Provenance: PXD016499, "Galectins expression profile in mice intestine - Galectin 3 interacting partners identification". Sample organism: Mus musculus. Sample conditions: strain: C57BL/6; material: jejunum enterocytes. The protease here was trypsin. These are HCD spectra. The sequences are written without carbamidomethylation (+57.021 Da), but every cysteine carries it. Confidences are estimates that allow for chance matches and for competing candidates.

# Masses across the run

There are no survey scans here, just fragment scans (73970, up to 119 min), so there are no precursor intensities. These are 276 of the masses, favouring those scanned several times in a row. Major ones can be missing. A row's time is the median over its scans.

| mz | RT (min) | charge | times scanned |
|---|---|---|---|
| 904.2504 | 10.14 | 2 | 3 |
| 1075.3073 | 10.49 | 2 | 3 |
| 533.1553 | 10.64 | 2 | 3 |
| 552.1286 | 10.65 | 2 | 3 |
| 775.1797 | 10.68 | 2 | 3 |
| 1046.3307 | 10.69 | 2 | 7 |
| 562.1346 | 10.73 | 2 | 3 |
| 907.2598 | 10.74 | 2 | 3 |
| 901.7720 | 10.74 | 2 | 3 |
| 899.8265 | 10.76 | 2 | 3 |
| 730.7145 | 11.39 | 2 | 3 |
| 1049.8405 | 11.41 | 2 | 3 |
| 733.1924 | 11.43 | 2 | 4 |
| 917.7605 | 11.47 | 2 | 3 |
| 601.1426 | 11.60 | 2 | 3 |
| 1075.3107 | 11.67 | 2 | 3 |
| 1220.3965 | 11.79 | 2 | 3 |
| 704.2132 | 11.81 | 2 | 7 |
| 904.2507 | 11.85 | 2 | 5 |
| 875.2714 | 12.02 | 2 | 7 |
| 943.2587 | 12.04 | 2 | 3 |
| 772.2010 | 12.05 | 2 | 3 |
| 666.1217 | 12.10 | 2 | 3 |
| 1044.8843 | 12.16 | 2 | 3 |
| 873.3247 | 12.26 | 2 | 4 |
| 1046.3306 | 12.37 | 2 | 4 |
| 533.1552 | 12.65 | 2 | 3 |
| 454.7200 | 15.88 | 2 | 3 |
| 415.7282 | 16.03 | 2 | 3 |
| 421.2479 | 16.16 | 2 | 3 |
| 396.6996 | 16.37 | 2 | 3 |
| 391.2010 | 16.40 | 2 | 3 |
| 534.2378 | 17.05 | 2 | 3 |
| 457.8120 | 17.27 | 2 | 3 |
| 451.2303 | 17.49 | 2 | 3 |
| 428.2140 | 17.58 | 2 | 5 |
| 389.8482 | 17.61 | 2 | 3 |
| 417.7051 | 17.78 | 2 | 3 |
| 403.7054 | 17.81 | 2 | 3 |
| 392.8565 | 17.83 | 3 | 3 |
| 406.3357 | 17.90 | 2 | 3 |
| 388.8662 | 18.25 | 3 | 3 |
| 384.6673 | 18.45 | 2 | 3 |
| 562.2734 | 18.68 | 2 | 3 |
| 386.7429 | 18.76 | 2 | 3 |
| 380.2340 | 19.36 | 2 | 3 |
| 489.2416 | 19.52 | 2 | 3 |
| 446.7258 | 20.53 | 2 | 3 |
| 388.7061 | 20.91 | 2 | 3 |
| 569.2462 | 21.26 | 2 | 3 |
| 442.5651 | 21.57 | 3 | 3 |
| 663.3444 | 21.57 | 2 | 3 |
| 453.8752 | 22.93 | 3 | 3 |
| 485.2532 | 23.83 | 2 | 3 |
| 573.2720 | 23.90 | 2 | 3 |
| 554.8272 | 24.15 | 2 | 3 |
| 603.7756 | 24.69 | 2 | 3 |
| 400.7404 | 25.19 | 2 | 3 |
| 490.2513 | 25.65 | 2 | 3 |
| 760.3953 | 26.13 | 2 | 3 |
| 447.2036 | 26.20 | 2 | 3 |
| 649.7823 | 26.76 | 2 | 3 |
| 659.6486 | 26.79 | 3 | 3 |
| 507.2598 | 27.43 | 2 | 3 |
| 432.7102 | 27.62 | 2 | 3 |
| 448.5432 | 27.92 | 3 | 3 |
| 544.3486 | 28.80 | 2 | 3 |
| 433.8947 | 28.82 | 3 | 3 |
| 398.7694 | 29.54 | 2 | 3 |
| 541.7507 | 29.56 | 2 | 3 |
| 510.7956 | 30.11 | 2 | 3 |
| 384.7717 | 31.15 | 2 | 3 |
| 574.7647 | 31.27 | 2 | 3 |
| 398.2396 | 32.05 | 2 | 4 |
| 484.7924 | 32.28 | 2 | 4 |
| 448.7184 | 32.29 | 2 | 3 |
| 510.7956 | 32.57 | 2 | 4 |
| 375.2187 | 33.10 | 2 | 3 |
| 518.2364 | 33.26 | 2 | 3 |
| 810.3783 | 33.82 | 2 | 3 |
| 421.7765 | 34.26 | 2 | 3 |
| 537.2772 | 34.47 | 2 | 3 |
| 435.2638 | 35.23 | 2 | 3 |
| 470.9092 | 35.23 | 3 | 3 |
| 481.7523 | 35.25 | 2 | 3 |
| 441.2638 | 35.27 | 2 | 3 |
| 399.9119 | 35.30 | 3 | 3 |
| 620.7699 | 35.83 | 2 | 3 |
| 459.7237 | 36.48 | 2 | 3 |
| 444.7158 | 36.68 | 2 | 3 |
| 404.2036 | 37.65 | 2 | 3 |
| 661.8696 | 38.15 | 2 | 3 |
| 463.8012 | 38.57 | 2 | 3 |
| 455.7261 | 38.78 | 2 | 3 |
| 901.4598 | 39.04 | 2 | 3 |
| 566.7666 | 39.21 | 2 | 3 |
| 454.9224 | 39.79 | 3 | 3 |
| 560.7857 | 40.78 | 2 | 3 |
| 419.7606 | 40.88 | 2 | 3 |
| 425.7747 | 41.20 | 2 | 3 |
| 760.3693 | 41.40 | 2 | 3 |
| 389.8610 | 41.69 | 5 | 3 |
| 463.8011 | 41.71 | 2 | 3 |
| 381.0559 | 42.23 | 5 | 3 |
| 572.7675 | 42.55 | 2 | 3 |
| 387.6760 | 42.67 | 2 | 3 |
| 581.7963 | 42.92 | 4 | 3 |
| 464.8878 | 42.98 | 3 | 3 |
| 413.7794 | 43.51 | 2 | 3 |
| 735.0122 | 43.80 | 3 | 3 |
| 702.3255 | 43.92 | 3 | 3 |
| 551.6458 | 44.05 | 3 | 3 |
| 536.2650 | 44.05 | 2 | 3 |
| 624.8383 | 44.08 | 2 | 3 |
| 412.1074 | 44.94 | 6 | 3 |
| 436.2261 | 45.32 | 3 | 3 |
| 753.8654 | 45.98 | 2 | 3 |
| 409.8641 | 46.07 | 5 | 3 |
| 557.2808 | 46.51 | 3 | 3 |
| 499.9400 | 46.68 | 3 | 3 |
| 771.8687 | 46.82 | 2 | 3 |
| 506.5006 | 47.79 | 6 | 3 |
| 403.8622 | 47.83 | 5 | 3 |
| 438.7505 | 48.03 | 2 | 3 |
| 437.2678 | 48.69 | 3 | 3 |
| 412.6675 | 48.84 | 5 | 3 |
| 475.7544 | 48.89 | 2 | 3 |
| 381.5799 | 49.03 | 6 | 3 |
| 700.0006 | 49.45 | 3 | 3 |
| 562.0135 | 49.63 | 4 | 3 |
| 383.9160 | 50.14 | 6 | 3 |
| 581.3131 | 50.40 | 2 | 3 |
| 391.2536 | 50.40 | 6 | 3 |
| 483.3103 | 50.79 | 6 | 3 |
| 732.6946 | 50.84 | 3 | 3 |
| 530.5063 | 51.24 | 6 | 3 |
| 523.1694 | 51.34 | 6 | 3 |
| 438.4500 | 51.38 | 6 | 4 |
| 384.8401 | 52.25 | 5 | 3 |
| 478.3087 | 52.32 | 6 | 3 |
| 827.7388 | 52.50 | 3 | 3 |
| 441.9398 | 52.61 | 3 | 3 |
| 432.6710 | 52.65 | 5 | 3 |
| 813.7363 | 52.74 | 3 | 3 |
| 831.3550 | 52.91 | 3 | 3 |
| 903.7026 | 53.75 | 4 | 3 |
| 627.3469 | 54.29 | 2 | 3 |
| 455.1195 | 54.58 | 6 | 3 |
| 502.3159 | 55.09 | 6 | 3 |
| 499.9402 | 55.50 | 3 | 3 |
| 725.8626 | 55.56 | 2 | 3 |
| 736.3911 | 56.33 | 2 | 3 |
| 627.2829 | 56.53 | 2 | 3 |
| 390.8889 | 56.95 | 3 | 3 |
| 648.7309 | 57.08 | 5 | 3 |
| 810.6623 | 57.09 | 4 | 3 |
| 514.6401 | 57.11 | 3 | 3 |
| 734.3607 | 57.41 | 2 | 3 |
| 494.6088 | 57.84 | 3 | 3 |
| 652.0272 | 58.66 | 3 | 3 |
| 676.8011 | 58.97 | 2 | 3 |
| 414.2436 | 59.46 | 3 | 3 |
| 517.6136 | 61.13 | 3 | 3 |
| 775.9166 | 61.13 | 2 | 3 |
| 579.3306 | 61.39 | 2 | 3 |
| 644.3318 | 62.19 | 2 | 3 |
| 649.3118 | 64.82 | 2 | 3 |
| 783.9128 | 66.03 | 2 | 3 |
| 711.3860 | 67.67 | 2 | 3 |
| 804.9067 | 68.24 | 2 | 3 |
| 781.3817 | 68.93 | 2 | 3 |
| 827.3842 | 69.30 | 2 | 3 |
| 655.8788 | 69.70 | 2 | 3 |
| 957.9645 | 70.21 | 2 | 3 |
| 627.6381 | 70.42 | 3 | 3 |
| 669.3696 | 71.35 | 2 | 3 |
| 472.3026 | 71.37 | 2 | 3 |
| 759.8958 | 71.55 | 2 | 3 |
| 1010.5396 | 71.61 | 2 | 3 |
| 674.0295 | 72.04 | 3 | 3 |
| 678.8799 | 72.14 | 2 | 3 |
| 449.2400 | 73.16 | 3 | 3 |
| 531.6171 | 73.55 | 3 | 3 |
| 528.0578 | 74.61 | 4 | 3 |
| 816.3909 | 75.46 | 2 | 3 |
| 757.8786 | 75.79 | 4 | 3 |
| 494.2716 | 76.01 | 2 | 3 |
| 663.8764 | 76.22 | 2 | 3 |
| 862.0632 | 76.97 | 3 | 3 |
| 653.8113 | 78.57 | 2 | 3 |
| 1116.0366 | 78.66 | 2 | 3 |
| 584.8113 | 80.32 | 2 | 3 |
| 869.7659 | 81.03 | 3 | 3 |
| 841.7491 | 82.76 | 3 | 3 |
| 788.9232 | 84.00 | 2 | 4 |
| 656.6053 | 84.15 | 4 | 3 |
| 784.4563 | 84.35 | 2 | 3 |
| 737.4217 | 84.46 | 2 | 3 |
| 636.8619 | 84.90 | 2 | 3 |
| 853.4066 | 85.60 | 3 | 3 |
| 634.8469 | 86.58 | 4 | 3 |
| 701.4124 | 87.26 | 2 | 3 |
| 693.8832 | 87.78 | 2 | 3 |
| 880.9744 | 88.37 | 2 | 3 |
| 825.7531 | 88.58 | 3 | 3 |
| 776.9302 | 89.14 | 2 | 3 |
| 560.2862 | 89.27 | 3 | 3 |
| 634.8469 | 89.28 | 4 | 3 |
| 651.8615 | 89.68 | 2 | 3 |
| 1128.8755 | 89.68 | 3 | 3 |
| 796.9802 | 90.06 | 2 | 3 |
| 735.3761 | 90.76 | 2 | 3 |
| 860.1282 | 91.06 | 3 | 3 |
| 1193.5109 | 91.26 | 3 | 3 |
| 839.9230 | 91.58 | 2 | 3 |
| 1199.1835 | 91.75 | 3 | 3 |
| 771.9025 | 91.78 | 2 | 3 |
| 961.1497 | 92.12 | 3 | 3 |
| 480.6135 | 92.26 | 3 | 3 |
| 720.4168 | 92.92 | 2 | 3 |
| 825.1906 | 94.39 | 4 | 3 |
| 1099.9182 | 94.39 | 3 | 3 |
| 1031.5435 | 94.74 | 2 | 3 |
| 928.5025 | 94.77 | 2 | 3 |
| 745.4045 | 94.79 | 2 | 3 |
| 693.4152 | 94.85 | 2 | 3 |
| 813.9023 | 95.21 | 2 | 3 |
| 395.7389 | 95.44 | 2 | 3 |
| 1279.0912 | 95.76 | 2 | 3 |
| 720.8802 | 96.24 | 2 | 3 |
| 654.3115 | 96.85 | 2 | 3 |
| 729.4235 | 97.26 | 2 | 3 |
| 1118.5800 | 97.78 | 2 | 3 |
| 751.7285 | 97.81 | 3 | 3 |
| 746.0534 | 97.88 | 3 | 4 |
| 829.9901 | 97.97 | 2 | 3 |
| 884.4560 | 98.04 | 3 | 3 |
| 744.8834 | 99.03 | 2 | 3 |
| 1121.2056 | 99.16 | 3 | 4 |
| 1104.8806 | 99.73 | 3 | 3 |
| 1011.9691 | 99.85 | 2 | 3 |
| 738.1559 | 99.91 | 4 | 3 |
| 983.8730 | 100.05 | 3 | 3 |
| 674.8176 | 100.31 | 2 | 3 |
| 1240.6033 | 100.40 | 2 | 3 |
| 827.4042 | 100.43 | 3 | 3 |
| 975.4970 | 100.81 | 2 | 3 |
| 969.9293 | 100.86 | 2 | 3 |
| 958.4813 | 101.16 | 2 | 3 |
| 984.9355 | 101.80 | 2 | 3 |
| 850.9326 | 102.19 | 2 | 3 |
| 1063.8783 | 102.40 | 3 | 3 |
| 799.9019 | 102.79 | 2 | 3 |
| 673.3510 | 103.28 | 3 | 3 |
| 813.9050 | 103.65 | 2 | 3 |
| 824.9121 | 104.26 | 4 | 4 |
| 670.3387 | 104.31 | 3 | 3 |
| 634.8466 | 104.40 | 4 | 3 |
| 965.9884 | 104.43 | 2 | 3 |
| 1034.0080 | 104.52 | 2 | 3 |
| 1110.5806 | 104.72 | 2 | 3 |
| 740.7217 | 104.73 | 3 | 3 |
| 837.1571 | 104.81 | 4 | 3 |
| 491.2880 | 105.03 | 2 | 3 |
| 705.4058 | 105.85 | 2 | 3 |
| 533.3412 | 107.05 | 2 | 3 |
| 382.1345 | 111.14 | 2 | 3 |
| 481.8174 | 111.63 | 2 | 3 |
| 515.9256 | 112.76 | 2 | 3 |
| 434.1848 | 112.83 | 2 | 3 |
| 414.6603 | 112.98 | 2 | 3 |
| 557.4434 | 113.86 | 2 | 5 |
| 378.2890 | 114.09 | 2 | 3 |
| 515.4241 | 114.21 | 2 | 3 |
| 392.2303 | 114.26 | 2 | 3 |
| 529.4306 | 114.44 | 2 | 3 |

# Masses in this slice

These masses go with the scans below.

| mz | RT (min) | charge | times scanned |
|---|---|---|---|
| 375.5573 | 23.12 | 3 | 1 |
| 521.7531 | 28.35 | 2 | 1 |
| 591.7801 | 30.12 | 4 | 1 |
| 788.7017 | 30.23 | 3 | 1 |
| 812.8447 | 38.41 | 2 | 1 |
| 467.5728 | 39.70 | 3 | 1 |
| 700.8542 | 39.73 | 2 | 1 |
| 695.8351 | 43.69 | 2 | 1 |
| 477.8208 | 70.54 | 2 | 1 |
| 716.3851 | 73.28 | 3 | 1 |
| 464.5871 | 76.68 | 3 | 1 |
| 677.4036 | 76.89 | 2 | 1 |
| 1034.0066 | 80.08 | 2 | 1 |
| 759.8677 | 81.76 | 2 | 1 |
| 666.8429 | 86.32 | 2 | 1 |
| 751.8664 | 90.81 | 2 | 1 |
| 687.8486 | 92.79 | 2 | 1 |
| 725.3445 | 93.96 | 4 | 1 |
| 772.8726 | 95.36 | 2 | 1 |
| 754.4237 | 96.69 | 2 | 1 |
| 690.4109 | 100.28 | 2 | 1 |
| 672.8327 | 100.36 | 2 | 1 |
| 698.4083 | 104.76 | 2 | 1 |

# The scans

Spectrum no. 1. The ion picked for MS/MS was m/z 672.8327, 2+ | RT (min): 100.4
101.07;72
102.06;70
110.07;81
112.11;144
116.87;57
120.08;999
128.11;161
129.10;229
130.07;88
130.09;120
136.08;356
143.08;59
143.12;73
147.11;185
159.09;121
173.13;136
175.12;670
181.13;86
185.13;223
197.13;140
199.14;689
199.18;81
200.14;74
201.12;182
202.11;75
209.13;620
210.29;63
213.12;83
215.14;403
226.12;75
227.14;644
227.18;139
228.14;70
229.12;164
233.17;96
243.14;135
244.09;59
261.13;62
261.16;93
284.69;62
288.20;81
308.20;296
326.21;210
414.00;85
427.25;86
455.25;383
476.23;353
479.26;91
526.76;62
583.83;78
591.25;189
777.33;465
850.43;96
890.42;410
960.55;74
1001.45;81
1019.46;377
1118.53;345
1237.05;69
Best hit: (+26.02)-LSVEIWDWDR
Chance of being right: 90%
Fragment ions:
y1+: 175.12
y3+: 476.23
y4+: 591.25
y5+: 777.33
y6+: 890.42
y7+: 1019.46
y8+: 1118.53
b2+: 227.14
b3+: 326.21
b4+: 455.25
y7-H2O+: 1001.45
b2-H2O+: 209.13
b3-H2O+: 308.20
a1+: 112.11
a2+: 199.14
a4+: 427.25
int VE-CO: 201.12
int VE: 229.12
imm. E: 102.06
imm. W: 159.09

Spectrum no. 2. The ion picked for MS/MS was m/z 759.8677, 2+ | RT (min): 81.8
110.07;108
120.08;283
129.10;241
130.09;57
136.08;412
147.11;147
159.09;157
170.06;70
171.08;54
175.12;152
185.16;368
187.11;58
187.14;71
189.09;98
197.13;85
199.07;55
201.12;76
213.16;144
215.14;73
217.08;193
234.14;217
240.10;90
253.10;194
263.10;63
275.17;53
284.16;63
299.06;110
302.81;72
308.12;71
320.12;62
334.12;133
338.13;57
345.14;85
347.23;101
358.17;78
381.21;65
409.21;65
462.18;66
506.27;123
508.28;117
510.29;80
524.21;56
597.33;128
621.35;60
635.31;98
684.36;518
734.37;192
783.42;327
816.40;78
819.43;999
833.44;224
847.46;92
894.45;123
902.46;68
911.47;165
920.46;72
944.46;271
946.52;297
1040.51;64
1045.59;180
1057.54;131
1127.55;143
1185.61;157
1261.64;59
Best hit: WM(+15.99)QLGAFYPFSR
Chance of being right: 90%
Fragment ions:
y1+: 175.12
y4+: 506.27
y6+: 816.40
y8+: 944.46
y9+: 1057.54
y10+: 1185.61
b2+: 334.12
b3+: 462.18
y9-NH3+: 1040.51
imm. F: 120.08
imm. Y: 136.08
imm. W: 159.09

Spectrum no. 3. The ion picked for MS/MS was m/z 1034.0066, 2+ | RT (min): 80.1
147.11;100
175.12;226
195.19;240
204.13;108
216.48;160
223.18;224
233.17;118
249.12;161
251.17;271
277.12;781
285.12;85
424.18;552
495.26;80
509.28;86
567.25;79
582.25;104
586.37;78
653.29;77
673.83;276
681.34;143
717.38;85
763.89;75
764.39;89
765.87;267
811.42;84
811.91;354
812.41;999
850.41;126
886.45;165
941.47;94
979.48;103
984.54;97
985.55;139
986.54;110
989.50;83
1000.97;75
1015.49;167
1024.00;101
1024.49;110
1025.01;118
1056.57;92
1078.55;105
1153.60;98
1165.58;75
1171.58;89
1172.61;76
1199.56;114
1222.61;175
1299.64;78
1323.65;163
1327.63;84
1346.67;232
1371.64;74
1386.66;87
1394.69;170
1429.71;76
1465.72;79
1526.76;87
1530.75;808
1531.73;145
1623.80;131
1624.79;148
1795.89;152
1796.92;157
Best hit: FEFIPSPGNHFIWYQGK
Chance of being right: 99%
Fragment ions:
y1+: 147.11
y2+: 204.13
y4+: 495.26
y5+: 681.34
y7+: 941.47
y8+: 1078.55
y11+: 1346.67
y11++: 673.83
y13+: 1530.75
y13++: 765.87
b2+: 277.12
b3+: 424.18
b12+: 1386.66
a2+: 249.12
parent-H2O++: 1025.01

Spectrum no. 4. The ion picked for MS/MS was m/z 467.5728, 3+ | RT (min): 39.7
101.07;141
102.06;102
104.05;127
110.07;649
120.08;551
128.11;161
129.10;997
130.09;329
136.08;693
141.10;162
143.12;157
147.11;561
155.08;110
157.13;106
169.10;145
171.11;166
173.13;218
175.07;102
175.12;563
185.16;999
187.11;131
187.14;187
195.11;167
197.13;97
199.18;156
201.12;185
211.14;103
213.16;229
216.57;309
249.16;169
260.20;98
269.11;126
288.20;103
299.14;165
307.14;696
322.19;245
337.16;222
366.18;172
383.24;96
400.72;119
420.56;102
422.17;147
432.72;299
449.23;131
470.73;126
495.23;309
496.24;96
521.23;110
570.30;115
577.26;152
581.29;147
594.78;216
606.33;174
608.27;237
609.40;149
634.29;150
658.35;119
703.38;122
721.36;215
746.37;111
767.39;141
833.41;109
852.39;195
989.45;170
Best hit: VIAQHMLSVDCK
Chance of being right: 99%
Fragment ions:
y1+: 147.11
y2+: 307.14
y3+: 422.17
y4+: 521.23
y5+: 608.27
y6+: 721.36
y7+: 852.39
y8+: 989.45
y8++: 495.23
y10++: 594.78
b2+: 213.16
y1-H2O+: 129.10
y1-NH3+: 130.09
a2+: 185.16
int AQH: 337.16
imm. Q: 101.07
imm. M: 104.05
imm. H: 110.07

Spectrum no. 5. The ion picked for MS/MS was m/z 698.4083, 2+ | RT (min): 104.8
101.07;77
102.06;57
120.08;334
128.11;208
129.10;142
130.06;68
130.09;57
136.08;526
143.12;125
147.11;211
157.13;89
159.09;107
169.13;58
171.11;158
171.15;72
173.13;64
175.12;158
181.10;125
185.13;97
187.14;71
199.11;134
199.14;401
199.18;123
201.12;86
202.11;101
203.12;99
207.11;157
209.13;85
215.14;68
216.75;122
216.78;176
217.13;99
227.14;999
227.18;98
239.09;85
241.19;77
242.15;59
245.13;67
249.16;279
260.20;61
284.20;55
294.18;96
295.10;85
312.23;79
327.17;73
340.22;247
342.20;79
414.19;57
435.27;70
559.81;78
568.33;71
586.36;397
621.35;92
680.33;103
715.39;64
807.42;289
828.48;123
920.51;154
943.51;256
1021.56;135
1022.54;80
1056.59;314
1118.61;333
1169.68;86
Best hit: (+42.01)-IAILDIEPQTLK
Chance of being right: 75%
Fragment ions:
y1+: 147.11
y2+: 260.20
y5+: 586.36
y6+: 715.39
y7+: 828.48
y8+: 943.51
y9+: 1056.59
y10+: 1169.68
b2+: 227.14
b3+: 340.22
b5+: 568.33
y1-H2O+: 129.10
y1-NH3+: 130.09
b2-H2O+: 209.13
b10-H2O+: 1118.61
a1+: 128.11
a2+: 199.14
a3+: 312.23
int AI-CO: 157.13
int AI: 185.13
int TL-CO: 187.14
int IL-CO: 199.18
int TL: 215.14
int IL: 227.18
int PQT: 327.17
int ILD: 342.20
imm. Q: 101.07
imm. E: 102.06

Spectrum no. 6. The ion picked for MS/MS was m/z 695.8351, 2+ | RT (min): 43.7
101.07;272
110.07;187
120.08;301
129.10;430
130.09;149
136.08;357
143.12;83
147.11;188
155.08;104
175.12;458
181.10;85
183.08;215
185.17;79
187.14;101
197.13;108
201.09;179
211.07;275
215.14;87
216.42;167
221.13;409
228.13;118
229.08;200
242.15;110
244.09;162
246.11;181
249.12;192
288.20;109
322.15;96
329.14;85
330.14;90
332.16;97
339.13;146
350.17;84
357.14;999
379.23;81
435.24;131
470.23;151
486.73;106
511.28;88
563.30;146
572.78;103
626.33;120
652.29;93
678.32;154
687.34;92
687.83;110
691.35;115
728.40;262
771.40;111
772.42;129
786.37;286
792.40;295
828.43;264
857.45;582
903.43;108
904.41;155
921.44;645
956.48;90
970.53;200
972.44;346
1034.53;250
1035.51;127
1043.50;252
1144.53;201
Best hit: (+42.01)-ADQIETQQLM(+15.99)R
Chance of being right: 80%
Fragment ions:
y1+: 175.12
y2+: 322.15
y3+: 435.24
y5+: 691.35
y6+: 792.40
y7+: 921.44
y8+: 1034.53
b2+: 229.08
b3+: 357.14
b4+: 470.23
y6-CH4SO+: 728.40
y7-CH4SO+: 857.45
y7-H2O+: 903.43
y7-NH3+: 904.41
y8-CH4SO+: 970.53
b2-H2O+: 211.07
b3-H2O+: 339.13
a2+: 201.09
a3+: 329.14
imm. Q: 101.07

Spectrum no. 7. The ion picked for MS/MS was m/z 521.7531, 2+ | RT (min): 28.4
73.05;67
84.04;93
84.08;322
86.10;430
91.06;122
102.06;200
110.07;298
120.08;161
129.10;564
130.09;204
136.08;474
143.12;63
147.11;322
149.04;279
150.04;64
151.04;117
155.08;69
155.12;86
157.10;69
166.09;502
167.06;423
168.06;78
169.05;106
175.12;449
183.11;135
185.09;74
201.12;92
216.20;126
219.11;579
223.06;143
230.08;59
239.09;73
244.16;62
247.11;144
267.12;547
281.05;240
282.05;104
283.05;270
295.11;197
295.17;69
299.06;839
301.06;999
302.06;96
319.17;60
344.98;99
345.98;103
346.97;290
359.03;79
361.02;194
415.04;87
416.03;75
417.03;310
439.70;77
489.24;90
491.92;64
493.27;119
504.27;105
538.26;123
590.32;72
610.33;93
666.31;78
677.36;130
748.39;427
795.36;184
Best hit: YMASTAVGSR
Chance of being right: 99%
Fragment ions:
y1+: 175.12
y3+: 319.17
y6+: 590.32
y7+: 677.36
y8+: 748.39
b2+: 295.11
a2+: 267.12
imm. Y: 136.08

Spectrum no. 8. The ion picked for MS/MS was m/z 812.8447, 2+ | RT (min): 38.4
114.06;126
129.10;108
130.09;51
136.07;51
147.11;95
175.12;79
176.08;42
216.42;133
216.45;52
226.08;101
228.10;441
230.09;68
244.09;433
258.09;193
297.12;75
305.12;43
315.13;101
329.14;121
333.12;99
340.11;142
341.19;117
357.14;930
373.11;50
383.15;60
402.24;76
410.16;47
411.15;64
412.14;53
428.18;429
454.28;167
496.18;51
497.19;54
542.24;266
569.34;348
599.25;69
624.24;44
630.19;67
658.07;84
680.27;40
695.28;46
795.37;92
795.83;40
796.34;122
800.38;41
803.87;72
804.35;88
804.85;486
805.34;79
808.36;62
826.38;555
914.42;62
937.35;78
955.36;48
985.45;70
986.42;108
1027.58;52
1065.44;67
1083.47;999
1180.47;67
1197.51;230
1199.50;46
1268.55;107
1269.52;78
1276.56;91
Best hit: (+42.01)-ANEANPCPCDIGHK
Chance of being right: 99%
Fragment ions:
y1+: 147.11
y3+: 341.19
y4+: 454.28
y7+: 826.38
y8+: 986.42
y9+: 1083.47
y9++: 542.24
y10+: 1197.51
y10++: 599.25
y11+: 1268.55
b1+: 114.06
b2+: 228.10
b3+: 357.14
b4+: 428.18
y1-H2O+: 129.10
y1-NH3+: 130.09
b3-NH3+: 340.11
b4-H2O+: 410.16
b4-NH3+: 411.15
a3+: 329.14
int NE-H2O: 226.08
int PC-CO: 230.09
int NE: 244.09
int PC: 258.09
int NEA-H2O: 297.12
int NEA: 315.13
int PCD: 373.11
int PCPCD: 630.19

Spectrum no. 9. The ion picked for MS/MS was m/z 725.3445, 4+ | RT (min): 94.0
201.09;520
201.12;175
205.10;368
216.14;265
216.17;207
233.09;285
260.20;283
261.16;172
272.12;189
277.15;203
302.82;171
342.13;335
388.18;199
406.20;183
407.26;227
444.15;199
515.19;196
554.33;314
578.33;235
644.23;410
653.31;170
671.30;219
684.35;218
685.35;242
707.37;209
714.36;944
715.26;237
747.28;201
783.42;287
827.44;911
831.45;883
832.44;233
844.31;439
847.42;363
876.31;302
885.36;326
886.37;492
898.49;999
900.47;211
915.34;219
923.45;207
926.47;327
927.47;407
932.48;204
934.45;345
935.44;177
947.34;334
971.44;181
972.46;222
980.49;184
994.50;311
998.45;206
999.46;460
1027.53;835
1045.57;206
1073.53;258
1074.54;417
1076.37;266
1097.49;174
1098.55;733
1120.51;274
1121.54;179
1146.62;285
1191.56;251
Best hit: (+42.01)-LDSQNAQGYEWIFIAWSPDHSHVR
Chance of being right: 30%
Fragment ions:
y7+: 847.42
y8+: 934.45
y9+: 1120.51
y10+: 1191.56
b6+: 671.30

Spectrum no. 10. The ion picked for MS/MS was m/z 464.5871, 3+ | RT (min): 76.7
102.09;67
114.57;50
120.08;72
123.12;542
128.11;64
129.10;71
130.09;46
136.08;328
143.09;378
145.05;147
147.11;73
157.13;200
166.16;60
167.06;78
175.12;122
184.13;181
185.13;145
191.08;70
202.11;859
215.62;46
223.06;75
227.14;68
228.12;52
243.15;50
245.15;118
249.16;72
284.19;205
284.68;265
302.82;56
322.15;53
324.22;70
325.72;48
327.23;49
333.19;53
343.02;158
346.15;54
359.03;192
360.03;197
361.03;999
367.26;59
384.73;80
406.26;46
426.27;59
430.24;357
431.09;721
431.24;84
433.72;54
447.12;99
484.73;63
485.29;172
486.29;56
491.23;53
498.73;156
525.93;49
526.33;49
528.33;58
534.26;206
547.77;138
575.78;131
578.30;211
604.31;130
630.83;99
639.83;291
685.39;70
Best hit: IAILDIEPQTLK with a calcium ion in place of two protons (+37.947 Da) (unlocalised)
Chance of being right: 40%
Fragment ions:
y1+: 147.11
y7++: 433.72
y8++: 491.23
y9++: 547.77
y10++: 604.31
y11++: 639.83
b2+: 185.13
b5+: 526.33
y1-H2O+: 129.10
y1-NH3+: 130.09
y11-H2O++: 630.83
a2+: 157.13

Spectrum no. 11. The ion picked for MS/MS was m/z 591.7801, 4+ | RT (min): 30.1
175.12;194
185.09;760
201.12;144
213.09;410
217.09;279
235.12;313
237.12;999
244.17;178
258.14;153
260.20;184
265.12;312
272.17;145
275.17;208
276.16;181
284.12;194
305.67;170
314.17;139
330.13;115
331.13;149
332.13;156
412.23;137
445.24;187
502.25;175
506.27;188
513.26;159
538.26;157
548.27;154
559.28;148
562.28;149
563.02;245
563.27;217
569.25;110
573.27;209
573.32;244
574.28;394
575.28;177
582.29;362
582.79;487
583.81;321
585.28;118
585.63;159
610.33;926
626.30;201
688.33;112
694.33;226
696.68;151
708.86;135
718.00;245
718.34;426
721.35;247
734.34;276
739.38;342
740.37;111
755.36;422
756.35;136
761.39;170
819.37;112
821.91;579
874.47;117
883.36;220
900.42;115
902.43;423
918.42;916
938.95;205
Best hit: DPAGM(+15.99)PHPETGKDLYEPTHGAK
Chance of being right: 90%
Fragment ions:
y3+: 275.17
y4+: 412.23
y6+: 610.33
y6++: 305.67
y7+: 739.38
y8+: 902.43
y13++: 708.86
y15++: 821.91
y15+++: 548.27
y17++: 938.95
y19+++: 694.33
y20+++: 718.00
b2+: 213.09
b3+: 284.12
y2-NH3+: 201.12
y3-NH3+: 258.14
a2+: 185.09
int PETGK: 513.26

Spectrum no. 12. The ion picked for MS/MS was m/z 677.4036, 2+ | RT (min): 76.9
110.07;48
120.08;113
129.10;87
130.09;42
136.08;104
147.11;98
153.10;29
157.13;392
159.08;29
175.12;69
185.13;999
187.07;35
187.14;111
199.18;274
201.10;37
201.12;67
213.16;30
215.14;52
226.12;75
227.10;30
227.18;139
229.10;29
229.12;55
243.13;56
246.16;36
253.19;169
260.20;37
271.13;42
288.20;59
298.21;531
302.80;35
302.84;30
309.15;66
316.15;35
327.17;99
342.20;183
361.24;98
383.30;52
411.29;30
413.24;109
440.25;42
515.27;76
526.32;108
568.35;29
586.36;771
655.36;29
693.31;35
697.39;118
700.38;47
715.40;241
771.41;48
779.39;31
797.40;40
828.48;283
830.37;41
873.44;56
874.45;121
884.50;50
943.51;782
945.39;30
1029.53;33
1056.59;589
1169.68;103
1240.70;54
Best hit: IAILDIEPQTLK
Chance of being right: 99%
Fragment ions:
y1+: 147.11
y2+: 260.20
y3+: 361.24
y5+: 586.36
y6+: 715.40
y7+: 828.48
y8+: 943.51
y9+: 1056.59
y10+: 1169.68
b2+: 185.13
b3+: 298.21
b4+: 411.29
b5+: 526.32
y1-H2O+: 129.10
y1-NH3+: 130.09
y6-H2O+: 697.39
a2+: 157.13
a4+: 383.30
int TL-CO: 187.14
int IL-CO: 199.18
int LD-CO: 201.12
int TL: 215.14
int PQ: 226.12
int EP: 227.10
int IL: 227.18
int LD: 229.12
int IE: 243.13
int PQT-H2O: 309.15
int PQT: 327.17
int ILD: 342.20
int AILD: 413.24
int PQTL: 440.25

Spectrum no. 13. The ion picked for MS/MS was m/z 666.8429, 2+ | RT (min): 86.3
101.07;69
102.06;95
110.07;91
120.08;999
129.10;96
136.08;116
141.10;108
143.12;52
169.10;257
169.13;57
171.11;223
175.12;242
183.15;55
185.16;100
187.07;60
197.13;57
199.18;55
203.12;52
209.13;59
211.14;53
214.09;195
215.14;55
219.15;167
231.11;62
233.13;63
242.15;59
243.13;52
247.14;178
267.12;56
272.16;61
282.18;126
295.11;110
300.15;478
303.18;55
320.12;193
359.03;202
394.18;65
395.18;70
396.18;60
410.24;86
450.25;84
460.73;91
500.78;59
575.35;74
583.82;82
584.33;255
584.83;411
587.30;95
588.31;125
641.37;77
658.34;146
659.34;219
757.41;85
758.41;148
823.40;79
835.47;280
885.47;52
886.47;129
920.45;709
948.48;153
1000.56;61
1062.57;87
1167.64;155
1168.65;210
Best hit: LGELPSWIMMR
Chance of being right: 99%
Fragment ions:
y1+: 175.12
y6+: 823.40
y7+: 920.45
y7++: 460.73
b2+: 171.11
b3+: 300.15
a2+: 143.12
a3+: 272.16
imm. E: 102.06

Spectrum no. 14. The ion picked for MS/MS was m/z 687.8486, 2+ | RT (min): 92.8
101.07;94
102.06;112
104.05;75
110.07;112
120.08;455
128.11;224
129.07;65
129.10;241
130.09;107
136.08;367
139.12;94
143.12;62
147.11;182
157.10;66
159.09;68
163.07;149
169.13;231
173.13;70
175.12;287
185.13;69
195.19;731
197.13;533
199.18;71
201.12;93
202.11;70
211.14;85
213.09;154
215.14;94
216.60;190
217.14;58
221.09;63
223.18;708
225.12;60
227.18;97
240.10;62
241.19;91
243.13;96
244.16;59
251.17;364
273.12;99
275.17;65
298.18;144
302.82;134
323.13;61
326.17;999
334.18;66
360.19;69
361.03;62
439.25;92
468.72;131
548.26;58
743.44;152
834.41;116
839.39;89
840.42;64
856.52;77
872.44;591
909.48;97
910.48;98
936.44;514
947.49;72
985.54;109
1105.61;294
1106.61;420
Best hit: (+26.02)-LGELPSWIM(+15.99)MR
Chance of being right: 50%
Other possibilities: (+26.02)-LGELPSWIMM(+15.99)R - 30%
Fragment ions (top candidate):
y1+: 175.12
y6+: 839.39
y7+: 936.44
y7++: 468.72
b2+: 197.13
b3+: 326.17
b4+: 439.25
y4-H2O+: 548.26
y7-CH4SO+: 872.44
a2+: 169.13
a3+: 298.18
imm. E: 102.06
imm. M: 104.05
imm. W: 159.09

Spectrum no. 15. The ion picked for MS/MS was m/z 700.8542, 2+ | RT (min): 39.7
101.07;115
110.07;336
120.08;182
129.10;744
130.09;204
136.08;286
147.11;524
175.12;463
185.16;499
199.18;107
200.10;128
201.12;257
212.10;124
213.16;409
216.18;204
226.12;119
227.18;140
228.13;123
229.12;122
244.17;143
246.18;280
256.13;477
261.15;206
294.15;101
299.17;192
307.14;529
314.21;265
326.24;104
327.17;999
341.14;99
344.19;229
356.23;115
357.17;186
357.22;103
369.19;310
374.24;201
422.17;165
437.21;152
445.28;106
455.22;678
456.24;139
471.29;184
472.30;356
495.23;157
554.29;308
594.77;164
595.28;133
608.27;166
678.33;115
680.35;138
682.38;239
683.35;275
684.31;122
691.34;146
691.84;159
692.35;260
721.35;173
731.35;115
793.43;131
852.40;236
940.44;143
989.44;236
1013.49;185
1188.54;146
The same neutral mass as scan 4, at another charge and at about the same time. The peaks in common include scan 4's y2+, y3+, y5+, y6+, y7+, y8+, y8++ and y10++.
Best hit: VIAQHMLSVDCK
Chance of being right: 99%
Fragment ions:
y1+: 147.11
y2+: 307.14
y3+: 422.17
y5+: 608.27
y6+: 721.35
y7+: 852.40
y8+: 989.44
y8++: 495.23
y10+: 1188.54
y10++: 594.77
b2+: 213.16
b6+: 680.35
b7+: 793.43
y1-H2O+: 129.10
y1-NH3+: 130.09
a2+: 185.16
parent-H2O++: 691.84
parent-NH3++: 692.35
imm. Q: 101.07
imm. H: 110.07

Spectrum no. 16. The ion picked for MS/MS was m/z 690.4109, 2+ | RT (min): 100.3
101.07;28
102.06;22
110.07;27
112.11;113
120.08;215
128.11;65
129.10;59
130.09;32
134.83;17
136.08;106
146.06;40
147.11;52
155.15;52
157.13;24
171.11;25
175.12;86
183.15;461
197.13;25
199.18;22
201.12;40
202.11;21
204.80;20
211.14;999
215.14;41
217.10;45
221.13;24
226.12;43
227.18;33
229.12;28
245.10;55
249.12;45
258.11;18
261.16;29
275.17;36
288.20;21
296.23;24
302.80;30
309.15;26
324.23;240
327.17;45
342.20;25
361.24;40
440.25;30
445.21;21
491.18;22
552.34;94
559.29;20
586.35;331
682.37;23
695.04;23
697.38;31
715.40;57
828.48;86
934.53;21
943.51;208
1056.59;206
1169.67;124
Against scan 12, this peptide measures about 26.01 Da heavier. Recurring here: that scan's y1+, y3+, y5+, y6+, y7+, y8+, y9+ and y10+. Moved by the same mass: that scan's b2+ to 211.14, b3+ to 324.23, b5+ to 552.34.
Best hit: (+26.02)-IAILDIEPQTLK
Chance of being right: 85%
Fragment ions:
y1+: 147.11
y3+: 361.24
y5+: 586.35
y6+: 715.40
y7+: 828.48
y8+: 943.51
y9+: 1056.59
y10+: 1169.67
b2+: 211.14
b3+: 324.23
b5+: 552.34
y1-H2O+: 129.10
y1-NH3+: 130.09
y6-H2O+: 697.38
a1+: 112.11
a2+: 183.15
a3+: 296.23
int TL-H2O: 197.13
int IL-CO: 199.18
int LD-CO: 201.12
int TL: 215.14
int PQ: 226.12
int IL: 227.18
int LD: 229.12
int PQT-H2O: 309.15
int PQT: 327.17
int ILD: 342.20
int PQTL: 440.25
imm. Q: 101.07
imm. E: 102.06

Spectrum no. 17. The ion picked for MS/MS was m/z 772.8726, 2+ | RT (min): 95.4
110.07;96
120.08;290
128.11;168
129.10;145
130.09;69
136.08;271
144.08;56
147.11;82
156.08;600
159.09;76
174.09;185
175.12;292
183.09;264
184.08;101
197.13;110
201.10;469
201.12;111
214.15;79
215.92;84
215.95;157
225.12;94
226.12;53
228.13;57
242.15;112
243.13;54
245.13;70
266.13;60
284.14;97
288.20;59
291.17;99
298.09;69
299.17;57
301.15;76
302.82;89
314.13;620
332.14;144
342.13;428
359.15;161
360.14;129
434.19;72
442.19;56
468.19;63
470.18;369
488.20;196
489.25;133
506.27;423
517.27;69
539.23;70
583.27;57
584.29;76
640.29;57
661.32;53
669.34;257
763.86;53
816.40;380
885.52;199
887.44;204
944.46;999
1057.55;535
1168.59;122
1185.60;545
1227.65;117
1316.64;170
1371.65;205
Compared with scan 2, the neutral mass is about 26.01 Da heavier. Shared peaks include scan 2's y1+, y4+, y6+, y8+, y9+ and y10+. Moved by the same mass: that scan's b2+ to 360.14, b3+ to 488.20.
Best hit: (+42.01)-WMQLGAFYPFSR
Chance of being right: 85%
Fragment ions:
y1+: 175.12
y4+: 506.27
y5+: 669.34
y6+: 816.40
y7+: 887.44
y8+: 944.46
y9+: 1057.55
y10+: 1185.60
y11+: 1316.64
b2+: 360.14
b3+: 488.20
y2-NH3+: 245.13
b2-H2O+: 342.13
b3-H2O+: 470.18
b4-H2O+: 583.27
b5-H2O+: 640.29
a1+: 201.10
a2+: 332.14
parent-H2O++: 763.86
int QL-CO: 214.15
int QL: 242.15
int QLG: 299.17
imm. F: 120.08
imm. Y: 136.08
imm. W: 159.09

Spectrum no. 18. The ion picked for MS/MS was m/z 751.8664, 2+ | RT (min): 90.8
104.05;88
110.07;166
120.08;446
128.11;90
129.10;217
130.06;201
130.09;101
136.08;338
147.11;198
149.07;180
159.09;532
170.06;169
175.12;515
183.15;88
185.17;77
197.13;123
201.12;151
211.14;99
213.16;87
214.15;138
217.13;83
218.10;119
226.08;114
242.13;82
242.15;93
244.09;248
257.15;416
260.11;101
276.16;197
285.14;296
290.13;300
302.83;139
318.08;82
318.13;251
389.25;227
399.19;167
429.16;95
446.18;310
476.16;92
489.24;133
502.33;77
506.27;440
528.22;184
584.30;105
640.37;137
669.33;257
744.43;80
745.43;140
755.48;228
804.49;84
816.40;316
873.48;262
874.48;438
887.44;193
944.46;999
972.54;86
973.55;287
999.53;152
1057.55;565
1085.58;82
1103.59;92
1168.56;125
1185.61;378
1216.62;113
Relative to scan 2, this peptide measures about 16.00 Da lighter. Shared peaks include scan 2's y1+, y4+, y6+, y8+, y9+ and y10+. Moved by the same mass: scan 2's b2+ to 318.13, b3+ to 446.18.
Best hit: WMQLGAFYPFSR
Chance of being right: 99%
Fragment ions:
y1+: 175.12
y4+: 506.27
y5+: 669.33
y6+: 816.40
y7+: 887.44
y8+: 944.46
y9+: 1057.55
y10+: 1185.61
b2+: 318.13
b3+: 446.18
y4-NH3+: 489.24
y10-H2O++: 584.30
b3-NH3+: 429.16
a2+: 290.13
int QL-CO: 214.15
int QL: 242.15
imm. M: 104.05
imm. F: 120.08
imm. Y: 136.08
imm. W: 159.09

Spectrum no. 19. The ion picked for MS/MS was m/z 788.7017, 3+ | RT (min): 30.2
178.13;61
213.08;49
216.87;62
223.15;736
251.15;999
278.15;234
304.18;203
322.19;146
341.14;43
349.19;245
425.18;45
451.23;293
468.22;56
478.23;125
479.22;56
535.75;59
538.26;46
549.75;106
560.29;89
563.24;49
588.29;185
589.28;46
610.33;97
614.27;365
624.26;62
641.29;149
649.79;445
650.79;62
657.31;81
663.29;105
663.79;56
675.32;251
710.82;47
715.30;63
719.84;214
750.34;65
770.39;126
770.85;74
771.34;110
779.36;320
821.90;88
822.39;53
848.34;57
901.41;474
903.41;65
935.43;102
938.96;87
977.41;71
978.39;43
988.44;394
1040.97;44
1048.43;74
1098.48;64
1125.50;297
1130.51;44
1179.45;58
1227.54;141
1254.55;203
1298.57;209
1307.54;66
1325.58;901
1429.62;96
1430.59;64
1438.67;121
The same neutral mass as scan 11, in a different charge state and at about the same time. The peaks in common include that scan's b2+, y6+, y15++ and y17++.
Best hit: DPAGM(+15.99)PHPETGKDLYEPTHGAK
Chance of being right: 90%
Fragment ions:
y6+: 610.33
y15++: 821.90
y17++: 938.96
y19++: 1040.97
b2+: 213.08
b4+: 341.14

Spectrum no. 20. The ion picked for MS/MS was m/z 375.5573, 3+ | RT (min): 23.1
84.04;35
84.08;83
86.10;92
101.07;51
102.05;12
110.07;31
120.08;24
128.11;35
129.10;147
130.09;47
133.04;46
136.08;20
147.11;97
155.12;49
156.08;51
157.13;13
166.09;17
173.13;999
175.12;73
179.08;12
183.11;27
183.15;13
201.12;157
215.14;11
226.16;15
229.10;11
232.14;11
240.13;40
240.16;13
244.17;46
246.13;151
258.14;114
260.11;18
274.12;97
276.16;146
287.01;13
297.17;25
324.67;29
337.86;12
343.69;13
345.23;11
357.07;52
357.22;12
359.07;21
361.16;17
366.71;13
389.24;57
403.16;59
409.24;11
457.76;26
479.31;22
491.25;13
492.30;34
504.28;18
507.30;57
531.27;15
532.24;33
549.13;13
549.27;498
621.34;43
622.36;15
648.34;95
Best hit: IPPTVEVIEK
Chance of being right: 90%
Fragment ions:
y1+: 147.11
y2+: 276.16
y3+: 389.24
y8++: 457.76
y9+++: 337.86
y1-H2O+: 129.10
y1-NH3+: 130.09
y2-H2O+: 258.14
a2+: 183.15
imm. E-H2O: 84.04
imm. K-NH3: 84.08
imm. L/I: 86.10
imm. E: 102.05

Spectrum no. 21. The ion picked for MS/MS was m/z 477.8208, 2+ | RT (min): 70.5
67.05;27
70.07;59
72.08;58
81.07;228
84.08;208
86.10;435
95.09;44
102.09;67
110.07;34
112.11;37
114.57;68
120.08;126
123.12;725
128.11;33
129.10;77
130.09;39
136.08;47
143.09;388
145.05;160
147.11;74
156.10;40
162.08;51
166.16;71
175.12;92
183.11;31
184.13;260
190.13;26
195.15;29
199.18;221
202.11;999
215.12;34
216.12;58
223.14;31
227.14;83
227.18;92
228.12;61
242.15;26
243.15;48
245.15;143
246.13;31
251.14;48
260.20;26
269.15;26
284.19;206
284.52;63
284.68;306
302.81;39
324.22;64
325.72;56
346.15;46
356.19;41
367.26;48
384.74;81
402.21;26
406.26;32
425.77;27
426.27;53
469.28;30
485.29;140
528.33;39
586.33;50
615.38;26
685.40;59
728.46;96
Best hit: ILLQNLLK
Chance of being right: 85%
Fragment ions:
y1+: 147.11
y2+: 260.20
y5+: 615.38
y6+: 728.46
b2+: 227.18
y1-H2O+: 129.10
y1-NH3+: 130.09
a2+: 199.18
imm. K-NH3: 84.08
imm. L/I: 86.10

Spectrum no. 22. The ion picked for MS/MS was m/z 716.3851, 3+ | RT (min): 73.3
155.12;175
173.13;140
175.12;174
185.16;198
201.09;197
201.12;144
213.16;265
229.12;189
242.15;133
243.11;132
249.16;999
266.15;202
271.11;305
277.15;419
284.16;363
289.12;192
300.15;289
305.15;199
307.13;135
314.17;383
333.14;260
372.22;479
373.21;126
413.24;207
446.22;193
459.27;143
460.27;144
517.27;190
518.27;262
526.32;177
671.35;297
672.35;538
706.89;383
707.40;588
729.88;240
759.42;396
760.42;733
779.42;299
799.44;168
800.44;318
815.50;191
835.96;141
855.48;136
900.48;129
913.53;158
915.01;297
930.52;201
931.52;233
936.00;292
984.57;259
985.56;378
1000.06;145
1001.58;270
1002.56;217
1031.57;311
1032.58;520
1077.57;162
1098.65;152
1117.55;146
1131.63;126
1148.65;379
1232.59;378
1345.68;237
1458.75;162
Best hit: YLAEIVLIDDFSNKEHLK
Chance of being right: 99%
Fragment ions:
y7+: 855.48
y9+: 1117.55
y10+: 1232.59
y11+: 1345.68
y12+: 1458.75
y12++: 729.88
y13++: 779.42
y14++: 835.96
y15++: 900.48
y16++: 936.00
b2+: 277.15
a2+: 249.16
int LAE: 314.17
int AEIV: 413.24

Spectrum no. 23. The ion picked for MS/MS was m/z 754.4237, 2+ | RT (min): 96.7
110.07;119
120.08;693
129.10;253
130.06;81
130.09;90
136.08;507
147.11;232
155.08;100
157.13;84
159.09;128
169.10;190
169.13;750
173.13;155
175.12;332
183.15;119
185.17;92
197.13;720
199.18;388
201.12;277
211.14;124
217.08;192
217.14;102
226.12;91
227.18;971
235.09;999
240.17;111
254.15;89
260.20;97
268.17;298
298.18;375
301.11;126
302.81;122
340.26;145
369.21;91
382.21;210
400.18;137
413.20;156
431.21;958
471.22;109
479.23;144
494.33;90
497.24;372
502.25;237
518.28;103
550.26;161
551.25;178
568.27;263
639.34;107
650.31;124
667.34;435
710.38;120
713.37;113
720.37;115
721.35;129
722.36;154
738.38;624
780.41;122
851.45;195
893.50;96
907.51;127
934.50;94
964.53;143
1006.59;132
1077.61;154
Best hit: ILIPGINDAVAPVTD
Chance of being right: 99%
Fragment ions:
y2+: 235.09
y4+: 431.21
y5+: 502.25
b2+: 227.18
b3+: 340.26
b5+: 494.33
b9+: 907.51
b10+: 1006.59
b11+: 1077.61
y2-H2O+: 217.08
y4-H2O+: 413.20
a2+: 199.18
int IPG: 268.17
int PVT: 298.18
int NDA: 301.11
int APVT: 369.21
int PGIN: 382.21
int GIND: 400.18
int PGIND: 497.24

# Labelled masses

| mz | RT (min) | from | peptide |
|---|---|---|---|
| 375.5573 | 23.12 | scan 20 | IPPTVEVIEK |
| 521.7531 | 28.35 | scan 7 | YMASTAVGSR |
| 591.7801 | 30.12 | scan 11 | DPAGM(+15.99)PHPETGKDLYEPTHGAK |
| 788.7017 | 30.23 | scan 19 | DPAGM(+15.99)PHPETGKDLYEPTHGAK |
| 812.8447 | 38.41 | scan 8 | (+42.01)-ANEANPCPCDIGHK |
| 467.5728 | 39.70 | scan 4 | VIAQHMLSVDCK |
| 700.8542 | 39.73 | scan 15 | VIAQHMLSVDCK |
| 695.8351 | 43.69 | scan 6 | (+42.01)-ADQIETQQLM(+15.99)R (uncertain) |
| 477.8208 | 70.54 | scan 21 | ILLQNLLK |
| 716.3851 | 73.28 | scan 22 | YLAEIVLIDDFSNKEHLK |
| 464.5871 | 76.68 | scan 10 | IAILDIEPQTLK + a calcium ion in place of two protons (+37.947 Da) (site open) (only a guess) |
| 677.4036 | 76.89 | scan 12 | IAILDIEPQTLK |
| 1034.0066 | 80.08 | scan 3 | FEFIPSPGNHFIWYQGK |
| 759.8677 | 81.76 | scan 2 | WM(+15.99)QLGAFYPFSR |
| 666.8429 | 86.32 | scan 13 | LGELPSWIMMR |
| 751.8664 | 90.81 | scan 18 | WMQLGAFYPFSR |
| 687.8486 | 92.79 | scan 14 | (+26.02)-LGELPSWIM(+15.99)MR (only a guess) |
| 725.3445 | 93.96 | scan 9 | (+42.01)-LDSQNAQGYEWIFIAWSPDHSHVR (only a guess) |
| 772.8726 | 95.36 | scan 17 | (+42.01)-WMQLGAFYPFSR |
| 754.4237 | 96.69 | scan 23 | ILIPGINDAVAPVTD |
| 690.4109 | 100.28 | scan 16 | (+26.02)-IAILDIEPQTLK |
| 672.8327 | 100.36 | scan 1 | (+26.02)-LSVEIWDWDR |
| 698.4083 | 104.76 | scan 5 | (+42.01)-IAILDIEPQTLK (uncertain) |